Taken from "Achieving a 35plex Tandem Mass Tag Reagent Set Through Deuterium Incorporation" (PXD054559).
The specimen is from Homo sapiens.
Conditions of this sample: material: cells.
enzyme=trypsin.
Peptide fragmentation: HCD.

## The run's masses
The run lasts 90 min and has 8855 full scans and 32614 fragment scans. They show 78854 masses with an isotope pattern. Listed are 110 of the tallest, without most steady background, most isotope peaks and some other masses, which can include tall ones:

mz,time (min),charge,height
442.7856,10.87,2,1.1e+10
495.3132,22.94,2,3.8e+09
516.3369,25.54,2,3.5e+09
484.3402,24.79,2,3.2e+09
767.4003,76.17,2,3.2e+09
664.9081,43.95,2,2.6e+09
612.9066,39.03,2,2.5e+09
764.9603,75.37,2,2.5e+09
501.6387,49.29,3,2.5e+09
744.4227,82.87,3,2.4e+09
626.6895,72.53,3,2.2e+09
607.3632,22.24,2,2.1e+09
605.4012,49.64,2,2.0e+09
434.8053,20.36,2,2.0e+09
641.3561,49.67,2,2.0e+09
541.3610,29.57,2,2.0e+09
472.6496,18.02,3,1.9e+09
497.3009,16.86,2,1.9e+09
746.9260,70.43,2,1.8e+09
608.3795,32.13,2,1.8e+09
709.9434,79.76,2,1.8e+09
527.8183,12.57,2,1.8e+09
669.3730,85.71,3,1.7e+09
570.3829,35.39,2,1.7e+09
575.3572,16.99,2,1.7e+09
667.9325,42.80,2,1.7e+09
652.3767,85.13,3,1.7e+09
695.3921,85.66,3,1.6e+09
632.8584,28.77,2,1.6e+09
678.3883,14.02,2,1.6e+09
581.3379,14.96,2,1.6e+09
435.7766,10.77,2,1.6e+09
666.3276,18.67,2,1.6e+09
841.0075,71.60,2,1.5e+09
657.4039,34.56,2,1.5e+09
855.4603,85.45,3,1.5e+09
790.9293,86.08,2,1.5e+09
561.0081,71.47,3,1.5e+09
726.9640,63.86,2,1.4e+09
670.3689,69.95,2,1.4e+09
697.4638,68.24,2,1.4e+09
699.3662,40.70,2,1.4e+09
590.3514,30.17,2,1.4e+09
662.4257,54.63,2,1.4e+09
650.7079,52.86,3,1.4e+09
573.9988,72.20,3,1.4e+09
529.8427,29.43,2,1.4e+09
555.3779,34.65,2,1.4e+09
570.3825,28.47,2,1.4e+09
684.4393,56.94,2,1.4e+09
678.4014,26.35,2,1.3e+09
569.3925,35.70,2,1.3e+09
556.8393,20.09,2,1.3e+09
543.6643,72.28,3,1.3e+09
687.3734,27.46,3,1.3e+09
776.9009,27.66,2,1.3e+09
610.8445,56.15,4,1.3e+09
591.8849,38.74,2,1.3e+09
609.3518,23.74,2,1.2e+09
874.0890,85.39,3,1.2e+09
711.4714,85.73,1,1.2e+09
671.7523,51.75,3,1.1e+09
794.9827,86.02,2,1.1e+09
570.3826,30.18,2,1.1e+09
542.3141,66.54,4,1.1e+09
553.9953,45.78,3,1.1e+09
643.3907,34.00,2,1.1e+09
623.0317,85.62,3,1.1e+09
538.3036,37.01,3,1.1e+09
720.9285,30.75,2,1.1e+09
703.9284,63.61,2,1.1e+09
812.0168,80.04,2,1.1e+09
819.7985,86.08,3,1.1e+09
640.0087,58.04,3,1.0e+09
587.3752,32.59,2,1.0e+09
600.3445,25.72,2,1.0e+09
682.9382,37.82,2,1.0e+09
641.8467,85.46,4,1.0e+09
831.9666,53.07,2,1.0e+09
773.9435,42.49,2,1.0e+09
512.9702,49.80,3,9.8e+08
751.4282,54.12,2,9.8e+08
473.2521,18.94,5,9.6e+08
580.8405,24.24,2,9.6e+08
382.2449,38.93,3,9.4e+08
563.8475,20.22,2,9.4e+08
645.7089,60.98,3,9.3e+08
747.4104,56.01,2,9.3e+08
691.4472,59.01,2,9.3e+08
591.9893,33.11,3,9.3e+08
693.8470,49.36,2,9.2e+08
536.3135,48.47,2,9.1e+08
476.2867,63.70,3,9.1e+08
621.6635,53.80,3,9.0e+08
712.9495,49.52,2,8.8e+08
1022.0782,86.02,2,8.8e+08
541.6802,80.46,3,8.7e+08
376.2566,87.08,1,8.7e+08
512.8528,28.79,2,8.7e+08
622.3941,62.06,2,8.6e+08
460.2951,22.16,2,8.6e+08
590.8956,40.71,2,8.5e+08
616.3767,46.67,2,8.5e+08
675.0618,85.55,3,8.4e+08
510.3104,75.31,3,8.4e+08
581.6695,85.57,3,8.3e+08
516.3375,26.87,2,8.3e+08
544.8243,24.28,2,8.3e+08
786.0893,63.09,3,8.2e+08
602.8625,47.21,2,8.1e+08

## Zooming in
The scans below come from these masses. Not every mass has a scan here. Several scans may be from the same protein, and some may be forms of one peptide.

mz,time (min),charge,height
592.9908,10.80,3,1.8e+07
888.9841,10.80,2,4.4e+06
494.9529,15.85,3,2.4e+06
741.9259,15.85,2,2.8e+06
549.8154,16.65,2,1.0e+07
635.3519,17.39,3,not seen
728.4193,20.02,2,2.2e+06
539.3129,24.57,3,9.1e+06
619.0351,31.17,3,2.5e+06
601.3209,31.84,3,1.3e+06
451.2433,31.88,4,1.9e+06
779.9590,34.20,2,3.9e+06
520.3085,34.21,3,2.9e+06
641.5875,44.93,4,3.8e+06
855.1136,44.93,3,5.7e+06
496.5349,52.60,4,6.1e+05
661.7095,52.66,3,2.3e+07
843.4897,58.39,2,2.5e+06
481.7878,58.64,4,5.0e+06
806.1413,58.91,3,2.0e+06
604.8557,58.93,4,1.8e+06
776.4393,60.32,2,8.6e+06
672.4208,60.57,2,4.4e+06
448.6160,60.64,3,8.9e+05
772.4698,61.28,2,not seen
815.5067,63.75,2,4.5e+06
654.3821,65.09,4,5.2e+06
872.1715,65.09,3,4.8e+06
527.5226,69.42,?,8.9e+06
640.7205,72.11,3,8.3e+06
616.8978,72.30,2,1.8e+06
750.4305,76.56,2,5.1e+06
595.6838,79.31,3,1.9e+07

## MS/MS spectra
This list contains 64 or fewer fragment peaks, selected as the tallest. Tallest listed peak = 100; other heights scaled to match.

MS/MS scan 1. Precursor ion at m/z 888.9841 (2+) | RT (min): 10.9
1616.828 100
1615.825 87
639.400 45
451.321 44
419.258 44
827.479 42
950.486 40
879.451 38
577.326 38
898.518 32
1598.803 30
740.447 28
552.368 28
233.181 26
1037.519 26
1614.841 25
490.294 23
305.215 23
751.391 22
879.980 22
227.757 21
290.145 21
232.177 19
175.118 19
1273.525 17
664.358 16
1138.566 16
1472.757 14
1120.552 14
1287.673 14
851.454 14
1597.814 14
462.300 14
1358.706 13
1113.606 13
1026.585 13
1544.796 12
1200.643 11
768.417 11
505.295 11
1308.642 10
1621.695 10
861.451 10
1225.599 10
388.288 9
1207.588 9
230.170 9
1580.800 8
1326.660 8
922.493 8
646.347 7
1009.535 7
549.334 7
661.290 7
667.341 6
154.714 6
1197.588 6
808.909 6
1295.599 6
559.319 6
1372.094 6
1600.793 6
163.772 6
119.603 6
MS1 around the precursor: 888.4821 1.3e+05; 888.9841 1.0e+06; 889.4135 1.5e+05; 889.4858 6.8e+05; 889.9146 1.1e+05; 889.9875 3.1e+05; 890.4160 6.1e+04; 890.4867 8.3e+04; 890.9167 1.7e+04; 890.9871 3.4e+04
Annotated peaks:
451.32 y1
552.37 y2
639.40 y3
740.45 y4
827.48 y5
898.52 y6
1026.59 y7
1113.61 y8
1200.64 y9
1287.67 y10
1358.71 y11
419.26 b1
490.29 b2
577.33 b3
664.36 b4
751.39 b5
879.45 b6
950.49 b7
1037.52 b8
1138.57 b9
1225.60 b10
559.32 b3-H2O
646.35 b4-H2O
1120.55 b9-H2O
1207.59 b10-H2O
1308.64 b11-H2O
462.30 a2
549.33 a3
851.45 a6
922.49 a7
879.98 p-H2O²⁺
305.22 intact tag
Top hit: [TMTpro]-NASSSQASTSTK[TMTpro]
Match probability: 99%
Source protein: Melanoma-associated antigen B2 (MAGEB2, O15479)

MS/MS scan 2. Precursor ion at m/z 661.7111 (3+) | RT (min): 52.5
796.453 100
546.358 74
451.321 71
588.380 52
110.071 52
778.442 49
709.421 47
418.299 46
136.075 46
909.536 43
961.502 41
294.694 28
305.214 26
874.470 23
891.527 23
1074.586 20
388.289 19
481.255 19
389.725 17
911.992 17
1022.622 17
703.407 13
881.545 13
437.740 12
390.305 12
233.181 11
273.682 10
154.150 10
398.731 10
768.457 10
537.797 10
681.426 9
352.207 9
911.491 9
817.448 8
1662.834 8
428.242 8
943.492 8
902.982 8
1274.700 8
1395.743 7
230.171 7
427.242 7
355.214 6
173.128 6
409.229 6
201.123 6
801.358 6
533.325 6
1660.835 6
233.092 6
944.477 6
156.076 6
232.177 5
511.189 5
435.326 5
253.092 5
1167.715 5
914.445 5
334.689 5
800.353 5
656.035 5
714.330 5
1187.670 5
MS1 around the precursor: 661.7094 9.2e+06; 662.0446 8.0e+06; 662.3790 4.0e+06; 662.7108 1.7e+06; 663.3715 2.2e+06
Annotated peaks:
451.32 y1
588.38 y2
294.69 y2²⁺
703.41 y3
352.21 y3²⁺
817.45 y4
409.23 y4²⁺
874.47 y5
437.74 y5²⁺
961.50 y6
481.26 y6²⁺
1074.59 y7
537.80 y7²⁺
1187.67 y8
1274.70 y9
418.30 b1
546.36 b2
709.42 b3
796.45 b4
909.54 b5
1022.62 b6
1395.74 b10
943.49 y6-H2O
944.48 y6-NH3
778.44 b4-H2O
891.53 b5-H2O
390.31 a1
681.43 a3
768.46 a4
881.55 a5
656.04 p-NH3³⁺
173.13 internal-SI-CO
201.12 internal-SI
253.09 internal-DH
110.07 imm. H
136.08 imm. Y
305.21 intact tag
Top hit: [TMTpro]-LQYSILSGNDHK[TMTpro]
Match probability: 99%
Source protein: Protocadherin Fat 1 (FAT1, Q14517)

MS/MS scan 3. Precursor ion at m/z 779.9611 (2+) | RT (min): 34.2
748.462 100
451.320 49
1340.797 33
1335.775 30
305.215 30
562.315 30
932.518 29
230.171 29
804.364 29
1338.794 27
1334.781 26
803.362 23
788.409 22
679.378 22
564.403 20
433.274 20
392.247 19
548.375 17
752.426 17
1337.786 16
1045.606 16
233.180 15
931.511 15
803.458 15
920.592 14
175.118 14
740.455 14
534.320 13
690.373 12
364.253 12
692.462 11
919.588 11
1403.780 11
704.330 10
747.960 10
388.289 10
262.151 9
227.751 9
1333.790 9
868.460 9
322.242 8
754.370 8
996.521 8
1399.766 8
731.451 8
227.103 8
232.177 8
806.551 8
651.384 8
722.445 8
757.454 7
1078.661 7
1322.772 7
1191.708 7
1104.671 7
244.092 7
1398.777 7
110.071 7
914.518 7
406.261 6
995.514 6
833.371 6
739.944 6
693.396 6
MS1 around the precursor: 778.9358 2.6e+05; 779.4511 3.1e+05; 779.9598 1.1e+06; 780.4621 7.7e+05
Annotated peaks:
451.32 y1
564.40 y2
692.46 y3
919.59 y5
392.25 b1
754.37 b4
995.51 b6
690.37 b4-CH4SO
803.46 b5-CH4SO
931.51 b6-CH4SO
364.25 a1
747.96 p-CH4SO²⁺
305.22 intact tag
Top hit: [TMTpro]-SM[Oxidation]TNLQIK[TMTpro]
Match probability: 90%
Source protein: ATP-dependent RNA helicase DDX19A (DDX19A, Q9NUU7)

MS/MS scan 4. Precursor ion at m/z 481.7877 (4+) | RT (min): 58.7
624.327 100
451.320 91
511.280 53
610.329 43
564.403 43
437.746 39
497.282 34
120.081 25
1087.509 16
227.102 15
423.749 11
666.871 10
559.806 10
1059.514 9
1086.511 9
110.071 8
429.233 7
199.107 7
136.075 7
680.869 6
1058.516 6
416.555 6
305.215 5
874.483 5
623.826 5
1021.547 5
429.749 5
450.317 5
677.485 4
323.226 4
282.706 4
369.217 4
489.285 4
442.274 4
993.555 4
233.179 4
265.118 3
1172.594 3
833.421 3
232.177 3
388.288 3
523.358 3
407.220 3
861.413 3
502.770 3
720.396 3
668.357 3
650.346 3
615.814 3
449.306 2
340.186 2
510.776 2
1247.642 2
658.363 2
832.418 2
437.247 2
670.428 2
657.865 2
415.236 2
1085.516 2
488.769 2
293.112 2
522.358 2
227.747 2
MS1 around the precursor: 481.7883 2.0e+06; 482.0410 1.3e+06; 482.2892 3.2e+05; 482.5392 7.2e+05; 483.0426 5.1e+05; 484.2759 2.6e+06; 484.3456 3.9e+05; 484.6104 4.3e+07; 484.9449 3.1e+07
Annotated peaks:
451.32 y1
564.40 y2
282.71 y2²⁺
677.49 y3
369.22 b3²⁺
874.48 b4
437.75 b4²⁺
1021.55 b5
511.28 b5²⁺
559.81 b6²⁺
1247.64 b7
624.33 b7²⁺
416.56 b7³⁺
680.87 b8²⁺
720.40 b3-NH3
429.23 b4-NH3²⁺
502.77 b5-NH3²⁺
615.81 b7-NH3²⁺
993.56 a5
199.11 internal-PE-CO
227.10 internal-PE
340.19 internal-PEI
110.07 imm. H
120.08 imm. F
305.22 intact tag
Top hit: [TMTpro]-FREHFPEILK[TMTpro]
Match probability: 99%
Source protein: Melanoma-associated antigen B2 (MAGEB2, O15479)

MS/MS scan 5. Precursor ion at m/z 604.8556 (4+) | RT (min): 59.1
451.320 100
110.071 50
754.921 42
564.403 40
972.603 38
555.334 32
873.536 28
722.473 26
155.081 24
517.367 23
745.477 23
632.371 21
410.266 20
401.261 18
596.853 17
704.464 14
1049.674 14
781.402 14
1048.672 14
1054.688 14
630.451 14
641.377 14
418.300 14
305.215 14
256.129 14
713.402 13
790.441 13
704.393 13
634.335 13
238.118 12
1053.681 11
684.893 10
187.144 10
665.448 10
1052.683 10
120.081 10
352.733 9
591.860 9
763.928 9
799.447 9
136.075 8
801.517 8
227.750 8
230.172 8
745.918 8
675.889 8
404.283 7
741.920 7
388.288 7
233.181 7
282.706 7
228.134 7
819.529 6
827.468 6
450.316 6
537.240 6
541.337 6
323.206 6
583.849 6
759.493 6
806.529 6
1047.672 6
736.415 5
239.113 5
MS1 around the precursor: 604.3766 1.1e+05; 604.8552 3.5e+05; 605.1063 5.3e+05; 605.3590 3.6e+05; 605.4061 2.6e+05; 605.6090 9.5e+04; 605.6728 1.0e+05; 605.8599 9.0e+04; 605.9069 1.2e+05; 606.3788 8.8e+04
Annotated peaks:
451.32 y1
564.40 y2
282.71 y2²⁺
665.45 y3
722.47 y4
819.53 y5
410.27 y5²⁺
418.30 b1
517.37 b2
630.45 b3
745.48 b4
873.54 b5
972.60 b6
555.33 b7²⁺
641.38 b9²⁺
684.89 b10²⁺
713.40 b11²⁺
763.93 b12²⁺
799.45 b13²⁺
704.46 y4-H2O
352.73 y4-H2O²⁺
801.52 y5-H2O
401.26 y5-H2O²⁺
827.47 y14-H2O²⁺
596.85 b8-H2O²⁺
632.37 b9-H2O²⁺
675.89 b10-H2O²⁺
704.39 b11-H2O²⁺
754.92 b12-H2O²⁺
790.44 b13-H2O²⁺
155.08 internal-PG
228.13 internal-QV
238.12 internal-PGT-H2O
239.11 internal-HT
256.13 internal-PGT
110.07 imm. H
305.22 intact tag
Top hit: [TMTpro]-LVLDQVHTASGTAPGTLK[TMTpro]
Match probability: 99%
Source protein: Protocadherin Fat 1 (FAT1, Q14517)

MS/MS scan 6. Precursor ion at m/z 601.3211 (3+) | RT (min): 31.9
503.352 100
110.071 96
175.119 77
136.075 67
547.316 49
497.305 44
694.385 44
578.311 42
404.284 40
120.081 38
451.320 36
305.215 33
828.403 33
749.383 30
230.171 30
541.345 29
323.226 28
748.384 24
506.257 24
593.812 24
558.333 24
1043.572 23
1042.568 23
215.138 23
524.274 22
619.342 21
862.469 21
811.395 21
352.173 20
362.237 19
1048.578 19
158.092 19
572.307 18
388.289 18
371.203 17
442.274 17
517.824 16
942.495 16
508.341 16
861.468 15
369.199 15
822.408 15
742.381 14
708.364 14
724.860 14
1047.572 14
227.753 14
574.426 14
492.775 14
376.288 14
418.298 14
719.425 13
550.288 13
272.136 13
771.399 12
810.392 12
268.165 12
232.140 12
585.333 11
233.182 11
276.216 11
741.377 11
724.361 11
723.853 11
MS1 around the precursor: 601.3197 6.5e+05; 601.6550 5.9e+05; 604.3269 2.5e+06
Annotated peaks:
175.12 y1
232.14 y2
369.20 y3
506.26 y4
619.34 y5
748.38 y6
861.47 y7
362.24 b1
578.31 b3
741.38 b4
828.40 b5
158.09 y1-NH3
352.17 y3-NH3
1043.57 y9-H2O
810.39 b5-H2O
110.07 imm. H
136.08 imm. Y
305.22 intact tag
Top hit: [TMTpro]-GTDYSILEIHHGR
Match probability: 99%
Source protein: Protocadherin Fat 1 (FAT1, Q14517)

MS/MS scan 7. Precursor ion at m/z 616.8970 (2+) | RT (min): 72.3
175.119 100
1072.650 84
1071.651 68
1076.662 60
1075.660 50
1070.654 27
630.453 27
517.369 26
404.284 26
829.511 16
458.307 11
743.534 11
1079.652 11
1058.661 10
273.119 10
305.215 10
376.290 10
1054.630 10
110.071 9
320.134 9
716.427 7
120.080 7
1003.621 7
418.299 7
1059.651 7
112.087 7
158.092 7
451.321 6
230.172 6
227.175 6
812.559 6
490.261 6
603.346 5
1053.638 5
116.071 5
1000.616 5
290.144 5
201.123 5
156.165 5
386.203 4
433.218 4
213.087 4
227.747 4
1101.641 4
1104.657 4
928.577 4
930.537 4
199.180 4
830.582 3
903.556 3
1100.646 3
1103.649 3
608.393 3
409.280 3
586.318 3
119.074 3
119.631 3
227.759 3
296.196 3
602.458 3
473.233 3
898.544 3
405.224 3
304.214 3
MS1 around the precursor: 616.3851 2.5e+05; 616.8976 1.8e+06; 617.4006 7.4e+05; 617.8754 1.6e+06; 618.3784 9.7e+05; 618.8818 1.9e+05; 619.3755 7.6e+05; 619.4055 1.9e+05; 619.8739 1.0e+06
Annotated peaks:
175.12 y1
290.14 y2
490.26 y4
603.35 y5
716.43 y6
829.51 y7
404.28 b1
517.37 b2
630.45 b3
743.53 b4
830.58 b5
1058.66 b7
158.09 y1-NH3
273.12 y2-NH3
386.20 y3-NH3
473.23 y4-NH3
586.32 y5-NH3
812.56 b5-H2O
376.29 a1
602.46 a3
608.39 p-NH3²⁺
112.09 imm. R-NH3
305.22 intact tag
Top hit: [TMTpro]-VIILSLDR
Match probability: 99%
Source protein: Eukaryotic translation initiation factor 4 gamma 2 (EIF4G2, P78344)

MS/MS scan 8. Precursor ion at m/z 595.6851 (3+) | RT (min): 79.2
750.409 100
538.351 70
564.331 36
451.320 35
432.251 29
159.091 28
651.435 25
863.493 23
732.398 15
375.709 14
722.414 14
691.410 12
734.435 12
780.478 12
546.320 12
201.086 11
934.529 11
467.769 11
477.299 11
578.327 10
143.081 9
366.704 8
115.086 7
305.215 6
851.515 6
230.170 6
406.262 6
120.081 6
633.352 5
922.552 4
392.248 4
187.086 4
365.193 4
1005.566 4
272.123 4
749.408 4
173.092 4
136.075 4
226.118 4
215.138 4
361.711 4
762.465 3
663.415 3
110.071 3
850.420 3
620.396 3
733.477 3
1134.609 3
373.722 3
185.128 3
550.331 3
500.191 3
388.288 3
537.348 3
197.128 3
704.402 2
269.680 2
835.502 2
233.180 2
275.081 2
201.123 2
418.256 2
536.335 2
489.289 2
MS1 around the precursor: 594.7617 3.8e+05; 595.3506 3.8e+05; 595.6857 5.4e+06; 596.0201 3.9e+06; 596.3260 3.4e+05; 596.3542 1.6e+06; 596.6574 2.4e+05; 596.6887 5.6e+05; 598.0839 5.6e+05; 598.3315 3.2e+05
Annotated peaks:
451.32 y1
538.35 y2
269.68 y2²⁺
651.44 y3
780.48 y4
851.52 y5
922.55 y6
406.26 b1
477.30 b2
564.33 b3
750.41 b4
863.49 b5
934.53 b6
1005.57 b7
1134.61 b8
762.47 y4-H2O
546.32 b3-H2O
732.40 b4-H2O
536.34 a3
722.41 a4
835.50 a5
115.09 internal-AA-CO
143.08 internal-AA
173.09 internal-AE-CO
185.13 internal-LA
201.09 internal-AE
201.12 internal-LS
272.12 internal-AAE
159.09 imm. W
305.22 intact tag
Top hit: [TMTpro]-TASWLAAELSK[TMTpro]
Match probability: 99%
Source protein: ATP-dependent RNA helicase DDX19A (DDX19A, Q9NUU7) (or a close relative)

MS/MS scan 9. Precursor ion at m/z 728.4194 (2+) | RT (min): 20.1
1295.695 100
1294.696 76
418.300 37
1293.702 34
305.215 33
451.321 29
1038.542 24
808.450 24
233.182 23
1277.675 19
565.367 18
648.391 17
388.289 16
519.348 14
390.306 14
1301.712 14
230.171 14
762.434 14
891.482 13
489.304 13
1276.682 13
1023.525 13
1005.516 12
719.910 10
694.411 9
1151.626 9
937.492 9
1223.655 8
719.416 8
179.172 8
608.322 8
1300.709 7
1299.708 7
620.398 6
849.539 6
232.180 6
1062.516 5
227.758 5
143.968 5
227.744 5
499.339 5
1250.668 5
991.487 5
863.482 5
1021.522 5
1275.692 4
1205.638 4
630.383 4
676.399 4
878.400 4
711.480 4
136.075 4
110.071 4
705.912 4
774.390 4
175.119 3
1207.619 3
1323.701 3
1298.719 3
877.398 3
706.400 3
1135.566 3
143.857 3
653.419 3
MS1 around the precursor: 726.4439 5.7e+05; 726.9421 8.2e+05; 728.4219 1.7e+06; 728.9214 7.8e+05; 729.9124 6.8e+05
Annotated peaks:
451.32 y1
565.37 y2
694.41 y3
808.45 y4
937.49 y5
1038.54 y6
418.30 b1
519.35 b2
648.39 b3
762.43 b4
891.48 b5
1005.52 b6
676.40 y3-H2O
1021.52 y6-NH3
630.38 b3-H2O
390.31 a1
620.40 a3
863.48 a5
719.42 p-H2O²⁺
719.91 p-NH3²⁺
305.22 intact tag
Top hit: [TMTpro]-LTENENK[TMTpro]
Match probability: 99%
Source protein: Protocadherin Fat 1 (FAT1, Q14517)

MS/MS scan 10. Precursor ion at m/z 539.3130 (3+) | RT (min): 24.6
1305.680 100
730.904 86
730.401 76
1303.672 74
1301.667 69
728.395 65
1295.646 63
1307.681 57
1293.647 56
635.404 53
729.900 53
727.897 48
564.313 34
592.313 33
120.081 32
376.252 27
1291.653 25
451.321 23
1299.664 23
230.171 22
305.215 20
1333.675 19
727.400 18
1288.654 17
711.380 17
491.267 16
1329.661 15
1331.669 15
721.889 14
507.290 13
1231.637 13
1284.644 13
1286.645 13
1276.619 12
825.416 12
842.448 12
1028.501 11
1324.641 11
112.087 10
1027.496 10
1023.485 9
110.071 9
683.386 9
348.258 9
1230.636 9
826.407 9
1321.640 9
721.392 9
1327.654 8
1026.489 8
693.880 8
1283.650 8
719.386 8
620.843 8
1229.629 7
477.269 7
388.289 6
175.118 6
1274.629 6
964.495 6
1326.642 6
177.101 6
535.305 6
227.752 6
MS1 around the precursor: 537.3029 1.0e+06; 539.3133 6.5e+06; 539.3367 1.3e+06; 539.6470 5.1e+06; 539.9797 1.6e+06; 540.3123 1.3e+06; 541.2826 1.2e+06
Annotated peaks:
451.32 y1
635.40 y3
620.84 y8²⁺
376.25 b1
507.29 b2
564.31 b3
711.38 b4
825.42 b5
491.27 b6²⁺
964.50 b6-NH3
348.26 a1
683.39 a4
112.09 imm. R-NH3
120.08 imm. F
305.22 intact tag
Top hit: [TMTpro]-AMGFNRPSK[TMTpro]
Match probability: 99%
Source protein: ATP-dependent RNA helicase DDX19A (DDX19A, Q9NUU7) (or a close relative)

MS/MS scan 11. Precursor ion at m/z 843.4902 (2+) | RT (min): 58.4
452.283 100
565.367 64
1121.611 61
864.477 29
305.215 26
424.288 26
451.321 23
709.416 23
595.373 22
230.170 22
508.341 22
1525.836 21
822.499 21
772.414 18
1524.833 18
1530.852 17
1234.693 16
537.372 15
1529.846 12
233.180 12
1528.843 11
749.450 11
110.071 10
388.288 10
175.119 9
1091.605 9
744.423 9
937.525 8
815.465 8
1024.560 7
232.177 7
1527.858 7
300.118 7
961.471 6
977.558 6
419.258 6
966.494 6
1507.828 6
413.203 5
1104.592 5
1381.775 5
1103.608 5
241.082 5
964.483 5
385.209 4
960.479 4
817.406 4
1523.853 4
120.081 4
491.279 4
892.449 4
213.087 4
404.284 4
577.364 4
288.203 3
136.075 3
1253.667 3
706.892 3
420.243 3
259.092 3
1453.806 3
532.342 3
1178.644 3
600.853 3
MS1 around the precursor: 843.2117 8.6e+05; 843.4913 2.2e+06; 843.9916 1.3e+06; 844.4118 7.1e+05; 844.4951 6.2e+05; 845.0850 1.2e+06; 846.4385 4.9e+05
Annotated peaks:
451.32 y1
508.34 y2
595.37 y3
709.42 y4
822.50 y5
937.53 y6
1024.56 y7
1121.61 y8
1234.69 y9
452.28 b1
565.37 b2
749.45 b4
864.48 b5
977.56 b6
1091.61 b7
1178.64 b8
577.36 y3-H2O
1103.61 y8-H2O
1104.59 y8-NH3
424.29 a1
537.37 a2
300.12 internal-PSD
413.20 internal-LPSD
120.08 imm. F
305.22 intact tag
Top hit: [TMTpro]-FLPSDINSGK[TMTpro]
Match probability: 99%
Source protein: Isoform 3 of Tudor domain-containing protein 3 (TDRD3, Q9H7E2-3)

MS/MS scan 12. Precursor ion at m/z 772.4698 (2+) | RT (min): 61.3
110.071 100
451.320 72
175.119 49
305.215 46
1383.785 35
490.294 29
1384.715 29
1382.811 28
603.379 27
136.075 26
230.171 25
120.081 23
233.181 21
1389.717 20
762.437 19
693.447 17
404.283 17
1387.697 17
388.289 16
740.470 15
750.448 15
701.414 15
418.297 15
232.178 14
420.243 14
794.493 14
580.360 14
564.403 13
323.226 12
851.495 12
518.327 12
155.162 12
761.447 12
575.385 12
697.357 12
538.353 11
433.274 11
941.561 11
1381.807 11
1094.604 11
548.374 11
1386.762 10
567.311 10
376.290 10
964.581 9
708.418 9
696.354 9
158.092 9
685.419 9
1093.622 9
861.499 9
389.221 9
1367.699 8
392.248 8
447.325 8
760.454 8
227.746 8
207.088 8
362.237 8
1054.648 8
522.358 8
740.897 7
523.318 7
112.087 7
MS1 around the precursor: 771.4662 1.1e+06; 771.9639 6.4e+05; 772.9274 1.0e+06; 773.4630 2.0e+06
Annotated peaks:
451.32 y1
580.36 y2
693.45 y3
794.49 y4
941.56 y5
1054.65 y6
362.24 b1
490.29 b2
603.38 b3
750.45 b4
851.50 b5
964.58 b6
1093.62 b7
575.39 a3
389.22 internal-QIF
120.08 imm. F
305.22 intact tag
Top hit: [TMTpro]-GQIFTLEK[TMTpro]
Match probability: 99%
Source protein: Protocadherin Fat 1 (FAT1, Q14517)

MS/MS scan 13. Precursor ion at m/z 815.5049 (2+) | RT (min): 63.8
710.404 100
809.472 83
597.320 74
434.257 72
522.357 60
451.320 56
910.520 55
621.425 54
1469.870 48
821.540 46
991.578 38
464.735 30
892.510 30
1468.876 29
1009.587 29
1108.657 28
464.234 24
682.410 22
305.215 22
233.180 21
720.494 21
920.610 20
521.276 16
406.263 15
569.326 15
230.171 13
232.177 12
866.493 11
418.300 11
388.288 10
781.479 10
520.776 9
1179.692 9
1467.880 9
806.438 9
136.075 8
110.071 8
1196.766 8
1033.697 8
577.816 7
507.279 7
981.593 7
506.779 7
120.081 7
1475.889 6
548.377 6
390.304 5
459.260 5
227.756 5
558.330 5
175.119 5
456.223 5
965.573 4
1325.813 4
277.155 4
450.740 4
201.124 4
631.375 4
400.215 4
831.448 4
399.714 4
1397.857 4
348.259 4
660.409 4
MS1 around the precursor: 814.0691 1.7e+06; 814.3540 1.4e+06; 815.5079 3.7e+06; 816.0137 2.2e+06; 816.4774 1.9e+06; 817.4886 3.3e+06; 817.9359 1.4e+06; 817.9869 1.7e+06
Annotated peaks:
451.32 y1
522.36 y2
621.43 y3
720.49 y4
821.54 y5
920.61 y6
1033.70 y7
1196.77 y8
434.26 b1
597.32 b2
710.40 b3
809.47 b4
910.52 b5
1009.59 b6
1108.66 b7
1179.69 b8
892.51 b5-H2O
991.58 b6-H2O
406.26 a1
569.33 a2
682.41 a3
781.48 a4
981.59 a6
201.12 internal-VT
277.16 internal-YL
136.08 imm. Y
305.22 intact tag
Top hit: [TMTpro]-EYLVTVVAK[TMTpro]
Match probability: 99%
Source protein: Protocadherin Fat 1 (FAT1, Q14517)

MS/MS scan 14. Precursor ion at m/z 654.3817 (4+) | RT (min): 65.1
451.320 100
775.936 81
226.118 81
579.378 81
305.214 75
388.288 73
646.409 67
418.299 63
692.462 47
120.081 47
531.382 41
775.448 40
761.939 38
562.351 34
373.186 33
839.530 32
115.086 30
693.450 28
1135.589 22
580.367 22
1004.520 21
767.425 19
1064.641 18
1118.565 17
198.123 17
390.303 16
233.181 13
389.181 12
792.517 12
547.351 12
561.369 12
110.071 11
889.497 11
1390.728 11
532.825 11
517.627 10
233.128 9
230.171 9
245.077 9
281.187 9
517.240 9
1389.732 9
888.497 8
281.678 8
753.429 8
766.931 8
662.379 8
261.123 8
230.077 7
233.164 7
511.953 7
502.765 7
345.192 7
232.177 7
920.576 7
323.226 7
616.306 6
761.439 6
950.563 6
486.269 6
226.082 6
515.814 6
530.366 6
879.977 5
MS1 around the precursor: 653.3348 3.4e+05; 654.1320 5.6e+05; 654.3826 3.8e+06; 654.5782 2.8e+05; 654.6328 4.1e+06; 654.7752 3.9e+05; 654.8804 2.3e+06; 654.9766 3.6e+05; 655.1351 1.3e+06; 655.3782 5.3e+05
Annotated peaks:
451.32 y1
579.38 y2
692.46 y3
839.53 y4
1064.64 y6
532.83 y6²⁺
418.30 b1
531.38 b2
646.41 b3
775.45 b4
889.50 b5
1004.52 b6
1118.57 b7
775.94 b8²⁺
888.50 b10²⁺
561.37 y2-H2O
562.35 y2-NH3
281.68 y2-NH3²⁺
950.56 y5-NH3
766.93 b8-H2O²⁺
767.43 b8-NH3²⁺
879.98 b10-NH3²⁺
390.30 a1
198.12 internal-PQ-CO
226.12 internal-PQ
230.08 internal-ND
245.08 internal-DE
373.19 internal-PQF
486.27 internal-PQFL
547.35 internal-NK[TMTpro]
662.38 internal-DNK[TMTpro]
120.08 imm. F
305.21 intact tag
Top hit: [TMTpro]-ILDENDNK[TMTpro]PQFLQK[TMTpro]
Match probability: 99%
Source protein: Protocadherin Fat 1 (FAT1, Q14517)

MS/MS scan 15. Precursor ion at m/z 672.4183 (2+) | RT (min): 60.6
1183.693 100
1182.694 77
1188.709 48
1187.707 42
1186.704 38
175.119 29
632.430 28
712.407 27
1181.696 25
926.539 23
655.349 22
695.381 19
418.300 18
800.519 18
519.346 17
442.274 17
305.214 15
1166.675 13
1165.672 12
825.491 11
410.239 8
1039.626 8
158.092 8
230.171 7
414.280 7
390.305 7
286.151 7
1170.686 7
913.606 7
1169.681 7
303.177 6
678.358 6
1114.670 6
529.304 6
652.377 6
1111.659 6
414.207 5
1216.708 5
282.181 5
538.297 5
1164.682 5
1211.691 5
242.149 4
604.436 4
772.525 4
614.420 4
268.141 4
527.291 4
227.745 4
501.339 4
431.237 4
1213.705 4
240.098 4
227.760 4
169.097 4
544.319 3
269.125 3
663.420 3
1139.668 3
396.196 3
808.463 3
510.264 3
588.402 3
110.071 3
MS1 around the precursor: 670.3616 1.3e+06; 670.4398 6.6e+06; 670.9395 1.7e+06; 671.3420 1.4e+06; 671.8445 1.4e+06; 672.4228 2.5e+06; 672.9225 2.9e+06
Annotated peaks:
175.12 y1
303.18 y2
431.24 y3
544.32 y4
712.41 y6
825.49 y7
926.54 y8
418.30 b1
519.35 b2
632.43 b3
800.52 b5
913.61 b6
158.09 y1-NH3
286.15 y2-NH3
414.21 y3-NH3
527.29 y4-NH3
695.38 y6-NH3
808.46 y7-NH3
501.34 b2-H2O
614.42 b3-H2O
390.31 a1
604.44 a3
772.53 a5
663.42 p-H2O²⁺
282.18 internal-LPA
410.24 internal-PALQ
538.30 internal-PALQQ
305.21 intact tag
Top hit: [TMTpro]-LTLPALQQR
Match probability: 99%
Source protein: Histone deacetylase 4 (HDAC4, P56524)

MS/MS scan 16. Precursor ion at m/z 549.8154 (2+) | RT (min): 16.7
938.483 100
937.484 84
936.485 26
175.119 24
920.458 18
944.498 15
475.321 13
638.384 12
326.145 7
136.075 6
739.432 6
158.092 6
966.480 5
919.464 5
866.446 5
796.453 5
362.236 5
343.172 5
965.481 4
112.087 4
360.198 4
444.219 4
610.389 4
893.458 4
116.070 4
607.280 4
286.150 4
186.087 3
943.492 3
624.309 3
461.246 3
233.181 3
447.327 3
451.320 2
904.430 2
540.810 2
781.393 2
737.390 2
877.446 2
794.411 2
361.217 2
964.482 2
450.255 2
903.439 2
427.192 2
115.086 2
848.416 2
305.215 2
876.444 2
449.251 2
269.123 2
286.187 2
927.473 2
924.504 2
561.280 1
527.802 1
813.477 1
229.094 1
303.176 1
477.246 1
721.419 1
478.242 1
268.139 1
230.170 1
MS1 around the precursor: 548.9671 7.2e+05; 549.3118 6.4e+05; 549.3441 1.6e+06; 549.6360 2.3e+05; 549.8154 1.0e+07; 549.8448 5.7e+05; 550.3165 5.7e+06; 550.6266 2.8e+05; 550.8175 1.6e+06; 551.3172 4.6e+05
Annotated peaks:
175.12 y1
303.18 y2
360.20 y3
461.25 y4
624.31 y5
737.39 y6
362.24 b1
475.32 b2
638.38 b3
739.43 b4
796.45 b5
924.50 b6
158.09 y1-NH3
286.15 y2-NH3
343.17 y3-NH3
444.22 y4-NH3
607.28 y5-NH3
721.42 b4-H2O
447.33 a2
610.39 a3
540.81 p-H2O²⁺
112.09 imm. R-NH3
136.08 imm. Y
305.22 intact tag
Top hit: [TMTpro]-GLYTGQR
Match probability: 99%
Source protein: Protocadherin Fat 1 (FAT1, Q14517)

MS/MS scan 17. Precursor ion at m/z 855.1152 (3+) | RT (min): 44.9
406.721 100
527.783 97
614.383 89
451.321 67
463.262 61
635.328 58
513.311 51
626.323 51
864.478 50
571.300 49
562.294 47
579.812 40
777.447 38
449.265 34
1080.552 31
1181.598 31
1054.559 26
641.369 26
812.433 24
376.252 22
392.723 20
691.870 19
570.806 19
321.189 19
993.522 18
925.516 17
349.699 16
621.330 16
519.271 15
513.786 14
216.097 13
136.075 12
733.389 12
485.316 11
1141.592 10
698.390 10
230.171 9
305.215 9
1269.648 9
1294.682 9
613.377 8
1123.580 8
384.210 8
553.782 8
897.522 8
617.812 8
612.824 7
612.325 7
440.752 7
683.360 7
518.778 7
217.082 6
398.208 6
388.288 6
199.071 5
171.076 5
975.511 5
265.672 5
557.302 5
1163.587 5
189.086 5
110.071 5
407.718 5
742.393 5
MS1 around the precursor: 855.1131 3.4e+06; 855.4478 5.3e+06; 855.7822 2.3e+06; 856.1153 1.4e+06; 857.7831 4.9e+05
Annotated peaks:
451.32 y1
614.38 y2
777.45 y3
864.48 y4
993.52 y5
1080.55 y6
1181.60 y7
1294.68 y8
376.25 b1
513.31 b2
641.37 b3
321.19 b3²⁺
698.39 b4
349.70 b4²⁺
812.43 b5
406.72 b5²⁺
925.52 b6
463.26 b6²⁺
1054.56 b7
527.78 b7²⁺
1141.59 b8
571.30 b8²⁺
1269.65 b9
635.33 b9²⁺
691.87 b10²⁺
742.39 b11²⁺
975.51 y5-H2O
1163.59 y7-H2O
398.21 b5-NH3²⁺
518.78 b7-H2O²⁺
519.27 b7-NH3²⁺
1123.58 b8-H2O
562.29 b8-H2O²⁺
626.32 b9-H2O²⁺
683.36 b10-NH3²⁺
733.39 b11-H2O²⁺
485.32 a2
613.38 a3
897.52 a6
171.08 internal-TS-H2O
189.09 internal-TS
199.07 internal-ES-H2O
216.10 internal-SQ
217.08 internal-ES
110.07 imm. H
136.08 imm. Y
305.22 intact tag
Top hit: [TMTpro]-AHQGNLESQLTSESYYK[TMTpro]
Match probability: 99%
Source protein: 52 kDa repressor of the inhibitor of the protein kinase (THAP12, O43422)

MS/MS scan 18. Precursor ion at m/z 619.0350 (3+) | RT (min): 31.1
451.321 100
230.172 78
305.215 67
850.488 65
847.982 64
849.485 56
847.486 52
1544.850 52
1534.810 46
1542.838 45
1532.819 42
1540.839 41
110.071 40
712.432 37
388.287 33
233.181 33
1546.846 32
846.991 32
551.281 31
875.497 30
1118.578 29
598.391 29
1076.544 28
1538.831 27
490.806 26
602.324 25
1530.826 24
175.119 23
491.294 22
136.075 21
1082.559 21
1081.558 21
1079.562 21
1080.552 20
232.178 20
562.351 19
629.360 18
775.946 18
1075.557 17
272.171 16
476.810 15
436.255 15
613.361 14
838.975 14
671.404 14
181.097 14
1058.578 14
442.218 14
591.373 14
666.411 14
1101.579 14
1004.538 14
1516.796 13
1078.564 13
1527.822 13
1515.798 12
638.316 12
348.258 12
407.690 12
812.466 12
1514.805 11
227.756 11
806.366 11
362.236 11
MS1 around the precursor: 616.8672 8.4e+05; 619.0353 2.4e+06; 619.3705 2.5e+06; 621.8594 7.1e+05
Annotated peaks:
451.32 y1
598.39 y2
712.43 y3
875.50 y4
1004.54 y5
1118.58 y6
490.81 b3²⁺
629.36 b5²⁺
551.28 y6-NH3²⁺
613.36 p-NH3³⁺
136.08 imm. Y
305.22 intact tag
Top hit: [TMTpro]-K[TMTpro]NEYNFK[TMTpro]
Match probability: 99%
Source protein: Kinesin-like protein KIF15 (KIF15, Q9NS87)

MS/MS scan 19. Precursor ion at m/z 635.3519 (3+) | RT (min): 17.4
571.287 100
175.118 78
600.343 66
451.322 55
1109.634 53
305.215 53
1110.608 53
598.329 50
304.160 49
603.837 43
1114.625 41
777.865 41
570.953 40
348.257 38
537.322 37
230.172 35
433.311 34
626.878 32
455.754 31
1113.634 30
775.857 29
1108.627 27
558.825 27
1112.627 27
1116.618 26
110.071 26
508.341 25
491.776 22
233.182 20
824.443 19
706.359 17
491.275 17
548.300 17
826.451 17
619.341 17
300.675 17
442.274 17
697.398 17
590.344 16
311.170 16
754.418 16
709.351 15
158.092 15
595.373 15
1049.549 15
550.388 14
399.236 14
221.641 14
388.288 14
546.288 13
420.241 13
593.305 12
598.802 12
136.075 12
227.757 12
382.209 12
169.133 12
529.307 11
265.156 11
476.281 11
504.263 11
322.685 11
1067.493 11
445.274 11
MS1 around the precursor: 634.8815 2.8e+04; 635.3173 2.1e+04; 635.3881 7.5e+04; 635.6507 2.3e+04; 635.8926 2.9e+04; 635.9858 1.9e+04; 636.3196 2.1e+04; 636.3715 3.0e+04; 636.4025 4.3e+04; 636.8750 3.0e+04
Annotated peaks:
451.32 y1
508.34 y2
595.37 y3
824.44 y5
442.27 b1
221.64 b1²⁺
529.31 b2
265.16 b2²⁺
600.34 b3
300.68 b3²⁺
697.40 b4
455.75 b6²⁺
491.28 b7²⁺
598.33 b9²⁺
433.31 y1-H2O
546.29 y8-NH3²⁺
311.17 internal-PVN
382.21 internal-APVN
110.07 imm. H
305.22 intact tag
Top hit: [TMTpro]-HSAPVNAVDNSGK[TMTpro]
Match probability: 99%
Source protein: Serine/threonine-protein phosphatase 6 regulatory ankyrin repeat subunit B (ANKRD44, Q8N8A2)

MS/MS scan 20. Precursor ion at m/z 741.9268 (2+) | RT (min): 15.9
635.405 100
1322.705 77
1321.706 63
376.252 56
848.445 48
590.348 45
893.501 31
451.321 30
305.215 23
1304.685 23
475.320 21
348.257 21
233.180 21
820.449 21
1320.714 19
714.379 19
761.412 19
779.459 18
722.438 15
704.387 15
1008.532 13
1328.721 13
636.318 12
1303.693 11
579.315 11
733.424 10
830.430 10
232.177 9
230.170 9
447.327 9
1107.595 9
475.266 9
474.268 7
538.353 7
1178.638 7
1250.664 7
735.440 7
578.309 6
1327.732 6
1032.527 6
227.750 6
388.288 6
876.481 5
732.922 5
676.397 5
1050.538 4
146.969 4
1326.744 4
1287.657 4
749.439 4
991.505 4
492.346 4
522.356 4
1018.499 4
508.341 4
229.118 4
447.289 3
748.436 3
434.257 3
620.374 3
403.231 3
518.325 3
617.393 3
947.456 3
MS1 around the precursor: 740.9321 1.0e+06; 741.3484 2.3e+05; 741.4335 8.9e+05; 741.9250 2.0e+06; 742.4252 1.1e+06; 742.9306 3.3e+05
Annotated peaks:
451.32 y1
538.35 y2
635.41 y3
722.44 y4
779.46 y5
893.50 y6
1008.53 y7
1107.60 y8
376.25 b1
475.32 b2
590.35 b3
704.39 b4
761.41 b5
848.45 b6
1032.53 b8
617.39 y3-H2O
876.48 y6-NH3
991.51 y7-NH3
830.43 b6-H2O
348.26 a1
447.33 a2
676.40 a4
820.45 a6
732.92 p-H2O²⁺
305.22 intact tag
Top hit: [TMTpro]-AVDNGSPSK[TMTpro]
Match probability: 99%
Source protein: Protocadherin Fat 1 (FAT1, Q14517)

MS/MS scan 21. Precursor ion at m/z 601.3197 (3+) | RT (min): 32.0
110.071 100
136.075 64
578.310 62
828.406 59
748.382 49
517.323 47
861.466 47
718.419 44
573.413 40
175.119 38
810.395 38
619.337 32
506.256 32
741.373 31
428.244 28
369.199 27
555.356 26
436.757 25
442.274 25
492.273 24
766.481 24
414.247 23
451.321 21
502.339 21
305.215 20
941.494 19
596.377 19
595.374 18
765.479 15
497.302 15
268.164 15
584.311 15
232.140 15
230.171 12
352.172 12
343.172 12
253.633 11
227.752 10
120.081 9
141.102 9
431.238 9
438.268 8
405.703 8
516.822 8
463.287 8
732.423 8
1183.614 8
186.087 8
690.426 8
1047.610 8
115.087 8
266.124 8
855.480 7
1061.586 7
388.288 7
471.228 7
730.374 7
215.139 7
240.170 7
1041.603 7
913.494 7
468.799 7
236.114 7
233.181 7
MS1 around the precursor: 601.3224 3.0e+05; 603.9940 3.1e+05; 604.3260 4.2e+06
The same precursor as scan 6 and at about the same time. Recurring here: scan 6's b5, y1, y2, y3, y4, y5, y6 and y7.
Annotated peaks:
175.12 y1
232.14 y2
369.20 y3
506.26 y4
253.63 y4²⁺
619.34 y5
748.38 y6
861.47 y7
431.24 y7²⁺
1061.59 y9
463.29 b2
578.31 b3
741.37 b4
828.41 b5
941.49 b6
1183.61 b8
352.17 y3-NH3
730.37 y6-H2O
810.40 b5-H2O
913.49 a6
110.07 imm. H
136.08 imm. Y
305.22 intact tag
Top hit: [TMTpro]-GTDYSILEIHHGR
Match probability: 99%
Source protein: Protocadherin Fat 1 (FAT1, Q14517)

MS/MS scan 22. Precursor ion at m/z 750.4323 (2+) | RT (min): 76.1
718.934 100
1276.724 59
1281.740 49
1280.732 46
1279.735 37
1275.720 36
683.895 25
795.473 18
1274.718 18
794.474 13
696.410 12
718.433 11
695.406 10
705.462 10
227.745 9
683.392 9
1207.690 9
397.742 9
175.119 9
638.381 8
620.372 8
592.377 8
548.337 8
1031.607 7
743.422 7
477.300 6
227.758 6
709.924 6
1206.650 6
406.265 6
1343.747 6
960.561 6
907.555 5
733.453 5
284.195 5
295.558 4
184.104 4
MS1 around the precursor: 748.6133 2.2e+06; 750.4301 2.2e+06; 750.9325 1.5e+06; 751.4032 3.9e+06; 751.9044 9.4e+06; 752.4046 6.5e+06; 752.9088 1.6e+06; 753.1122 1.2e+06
Annotated peaks:
175.12 y1
406.27 b1
477.30 b2
548.34 b3
695.41 b4
794.47 b5
907.56 b6
718.43 p-CH4SO²⁺
Top hit: [TMTpro]-TAAFVLAM[Oxidation]LSR
Match probability: 90%
Source protein: ATP-dependent RNA helicase DDX19A (DDX19A, Q9NUU7) (or a close relative)

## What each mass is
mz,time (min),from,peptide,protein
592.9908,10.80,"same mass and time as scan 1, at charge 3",[TMTpro]-NASSSQASTSTK[TMTpro],MAGEB2
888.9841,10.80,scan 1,[TMTpro]-NASSSQASTSTK[TMTpro],MAGEB2
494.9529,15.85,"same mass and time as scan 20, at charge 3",[TMTpro]-AVDNGSPSK[TMTpro],FAT1
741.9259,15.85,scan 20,[TMTpro]-AVDNGSPSK[TMTpro],FAT1
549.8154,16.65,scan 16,[TMTpro]-GLYTGQR,FAT1
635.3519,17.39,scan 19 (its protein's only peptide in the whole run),[TMTpro]-HSAPVNAVDNSGK[TMTpro],ANKRD44 (rests on one peptide)
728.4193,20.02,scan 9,[TMTpro]-LTENENK[TMTpro],FAT1
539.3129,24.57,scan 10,[TMTpro]-AMGFNRPSK[TMTpro],DDX19A (or a close relative)
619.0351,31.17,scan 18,[TMTpro]-K[TMTpro]NEYNFK[TMTpro],KIF15
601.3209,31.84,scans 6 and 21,[TMTpro]-GTDYSILEIHHGR,FAT1
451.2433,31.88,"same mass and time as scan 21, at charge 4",[TMTpro]-GTDYSILEIHHGR,FAT1
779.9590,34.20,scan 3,[TMTpro]-SM[Oxidation]TNLQIK[TMTpro],DDX19A
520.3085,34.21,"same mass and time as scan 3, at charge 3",[TMTpro]-SM[Oxidation]TNLQIK[TMTpro],DDX19A
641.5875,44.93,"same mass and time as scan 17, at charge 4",[TMTpro]-AHQGNLESQLTSESYYK[TMTpro],THAP12
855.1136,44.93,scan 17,[TMTpro]-AHQGNLESQLTSESYYK[TMTpro],THAP12
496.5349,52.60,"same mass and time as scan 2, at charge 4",[TMTpro]-LQYSILSGNDHK[TMTpro],FAT1
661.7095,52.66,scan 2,[TMTpro]-LQYSILSGNDHK[TMTpro],FAT1
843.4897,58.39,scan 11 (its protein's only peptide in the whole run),[TMTpro]-FLPSDINSGK[TMTpro],TDRD3 (rests on one peptide)
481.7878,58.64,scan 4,[TMTpro]-FREHFPEILK[TMTpro],MAGEB2
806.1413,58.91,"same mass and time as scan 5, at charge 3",[TMTpro]-LVLDQVHTASGTAPGTLK[TMTpro],FAT1
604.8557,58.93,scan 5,[TMTpro]-LVLDQVHTASGTAPGTLK[TMTpro],FAT1
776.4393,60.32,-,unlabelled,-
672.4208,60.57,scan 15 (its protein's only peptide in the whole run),[TMTpro]-LTLPALQQR,HDAC4 (rests on one peptide)
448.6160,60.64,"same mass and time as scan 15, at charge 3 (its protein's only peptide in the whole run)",[TMTpro]-LTLPALQQR,HDAC4 (rests on one peptide)
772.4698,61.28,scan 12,[TMTpro]-GQIFTLEK[TMTpro],FAT1
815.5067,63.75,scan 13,[TMTpro]-EYLVTVVAK[TMTpro],FAT1
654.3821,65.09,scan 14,[TMTpro]-ILDENDNK[TMTpro]PQFLQK[TMTpro],FAT1
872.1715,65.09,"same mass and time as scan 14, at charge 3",[TMTpro]-ILDENDNK[TMTpro]PQFLQK[TMTpro],FAT1
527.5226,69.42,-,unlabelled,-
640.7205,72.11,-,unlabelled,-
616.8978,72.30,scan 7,[TMTpro]-VIILSLDR,EIF4G2
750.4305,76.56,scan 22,[TMTpro]-TAAFVLAM[Oxidation]LSR,DDX19A (or a close relative)
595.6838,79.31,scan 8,[TMTpro]-TASWLAAELSK[TMTpro],DDX19A (or a close relative)

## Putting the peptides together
- Scans 1 and 4: 2 peptides of Melanoma-associated antigen B2 (MAGEB2, O15479). These scans cover residues 93-104 and 145-154 of its 319 residues.
- Scans 2, 5, 6, 9, 12, 13, 14, 16, 20 and 21: 9 peptides of Protocadherin Fat 1 (FAT1, Q14517). These scans cover residues 1235-1248, 2149-2157, 2425-2436, 2546-2553, 2675-2683, 3844-3850, 3873-3885, 3925-3942 and 4080-4086 of its 4588 residues.
- Scans 3, 8, 10 and 22: 4 peptides of ATP-dependent RNA helicase DDX19A (DDX19A, Q9NUU7). These scans cover residues 19-26, 108-116, 144-154 and 344-354 of its 478 residues. 3 of the peptides could also come from a close relative.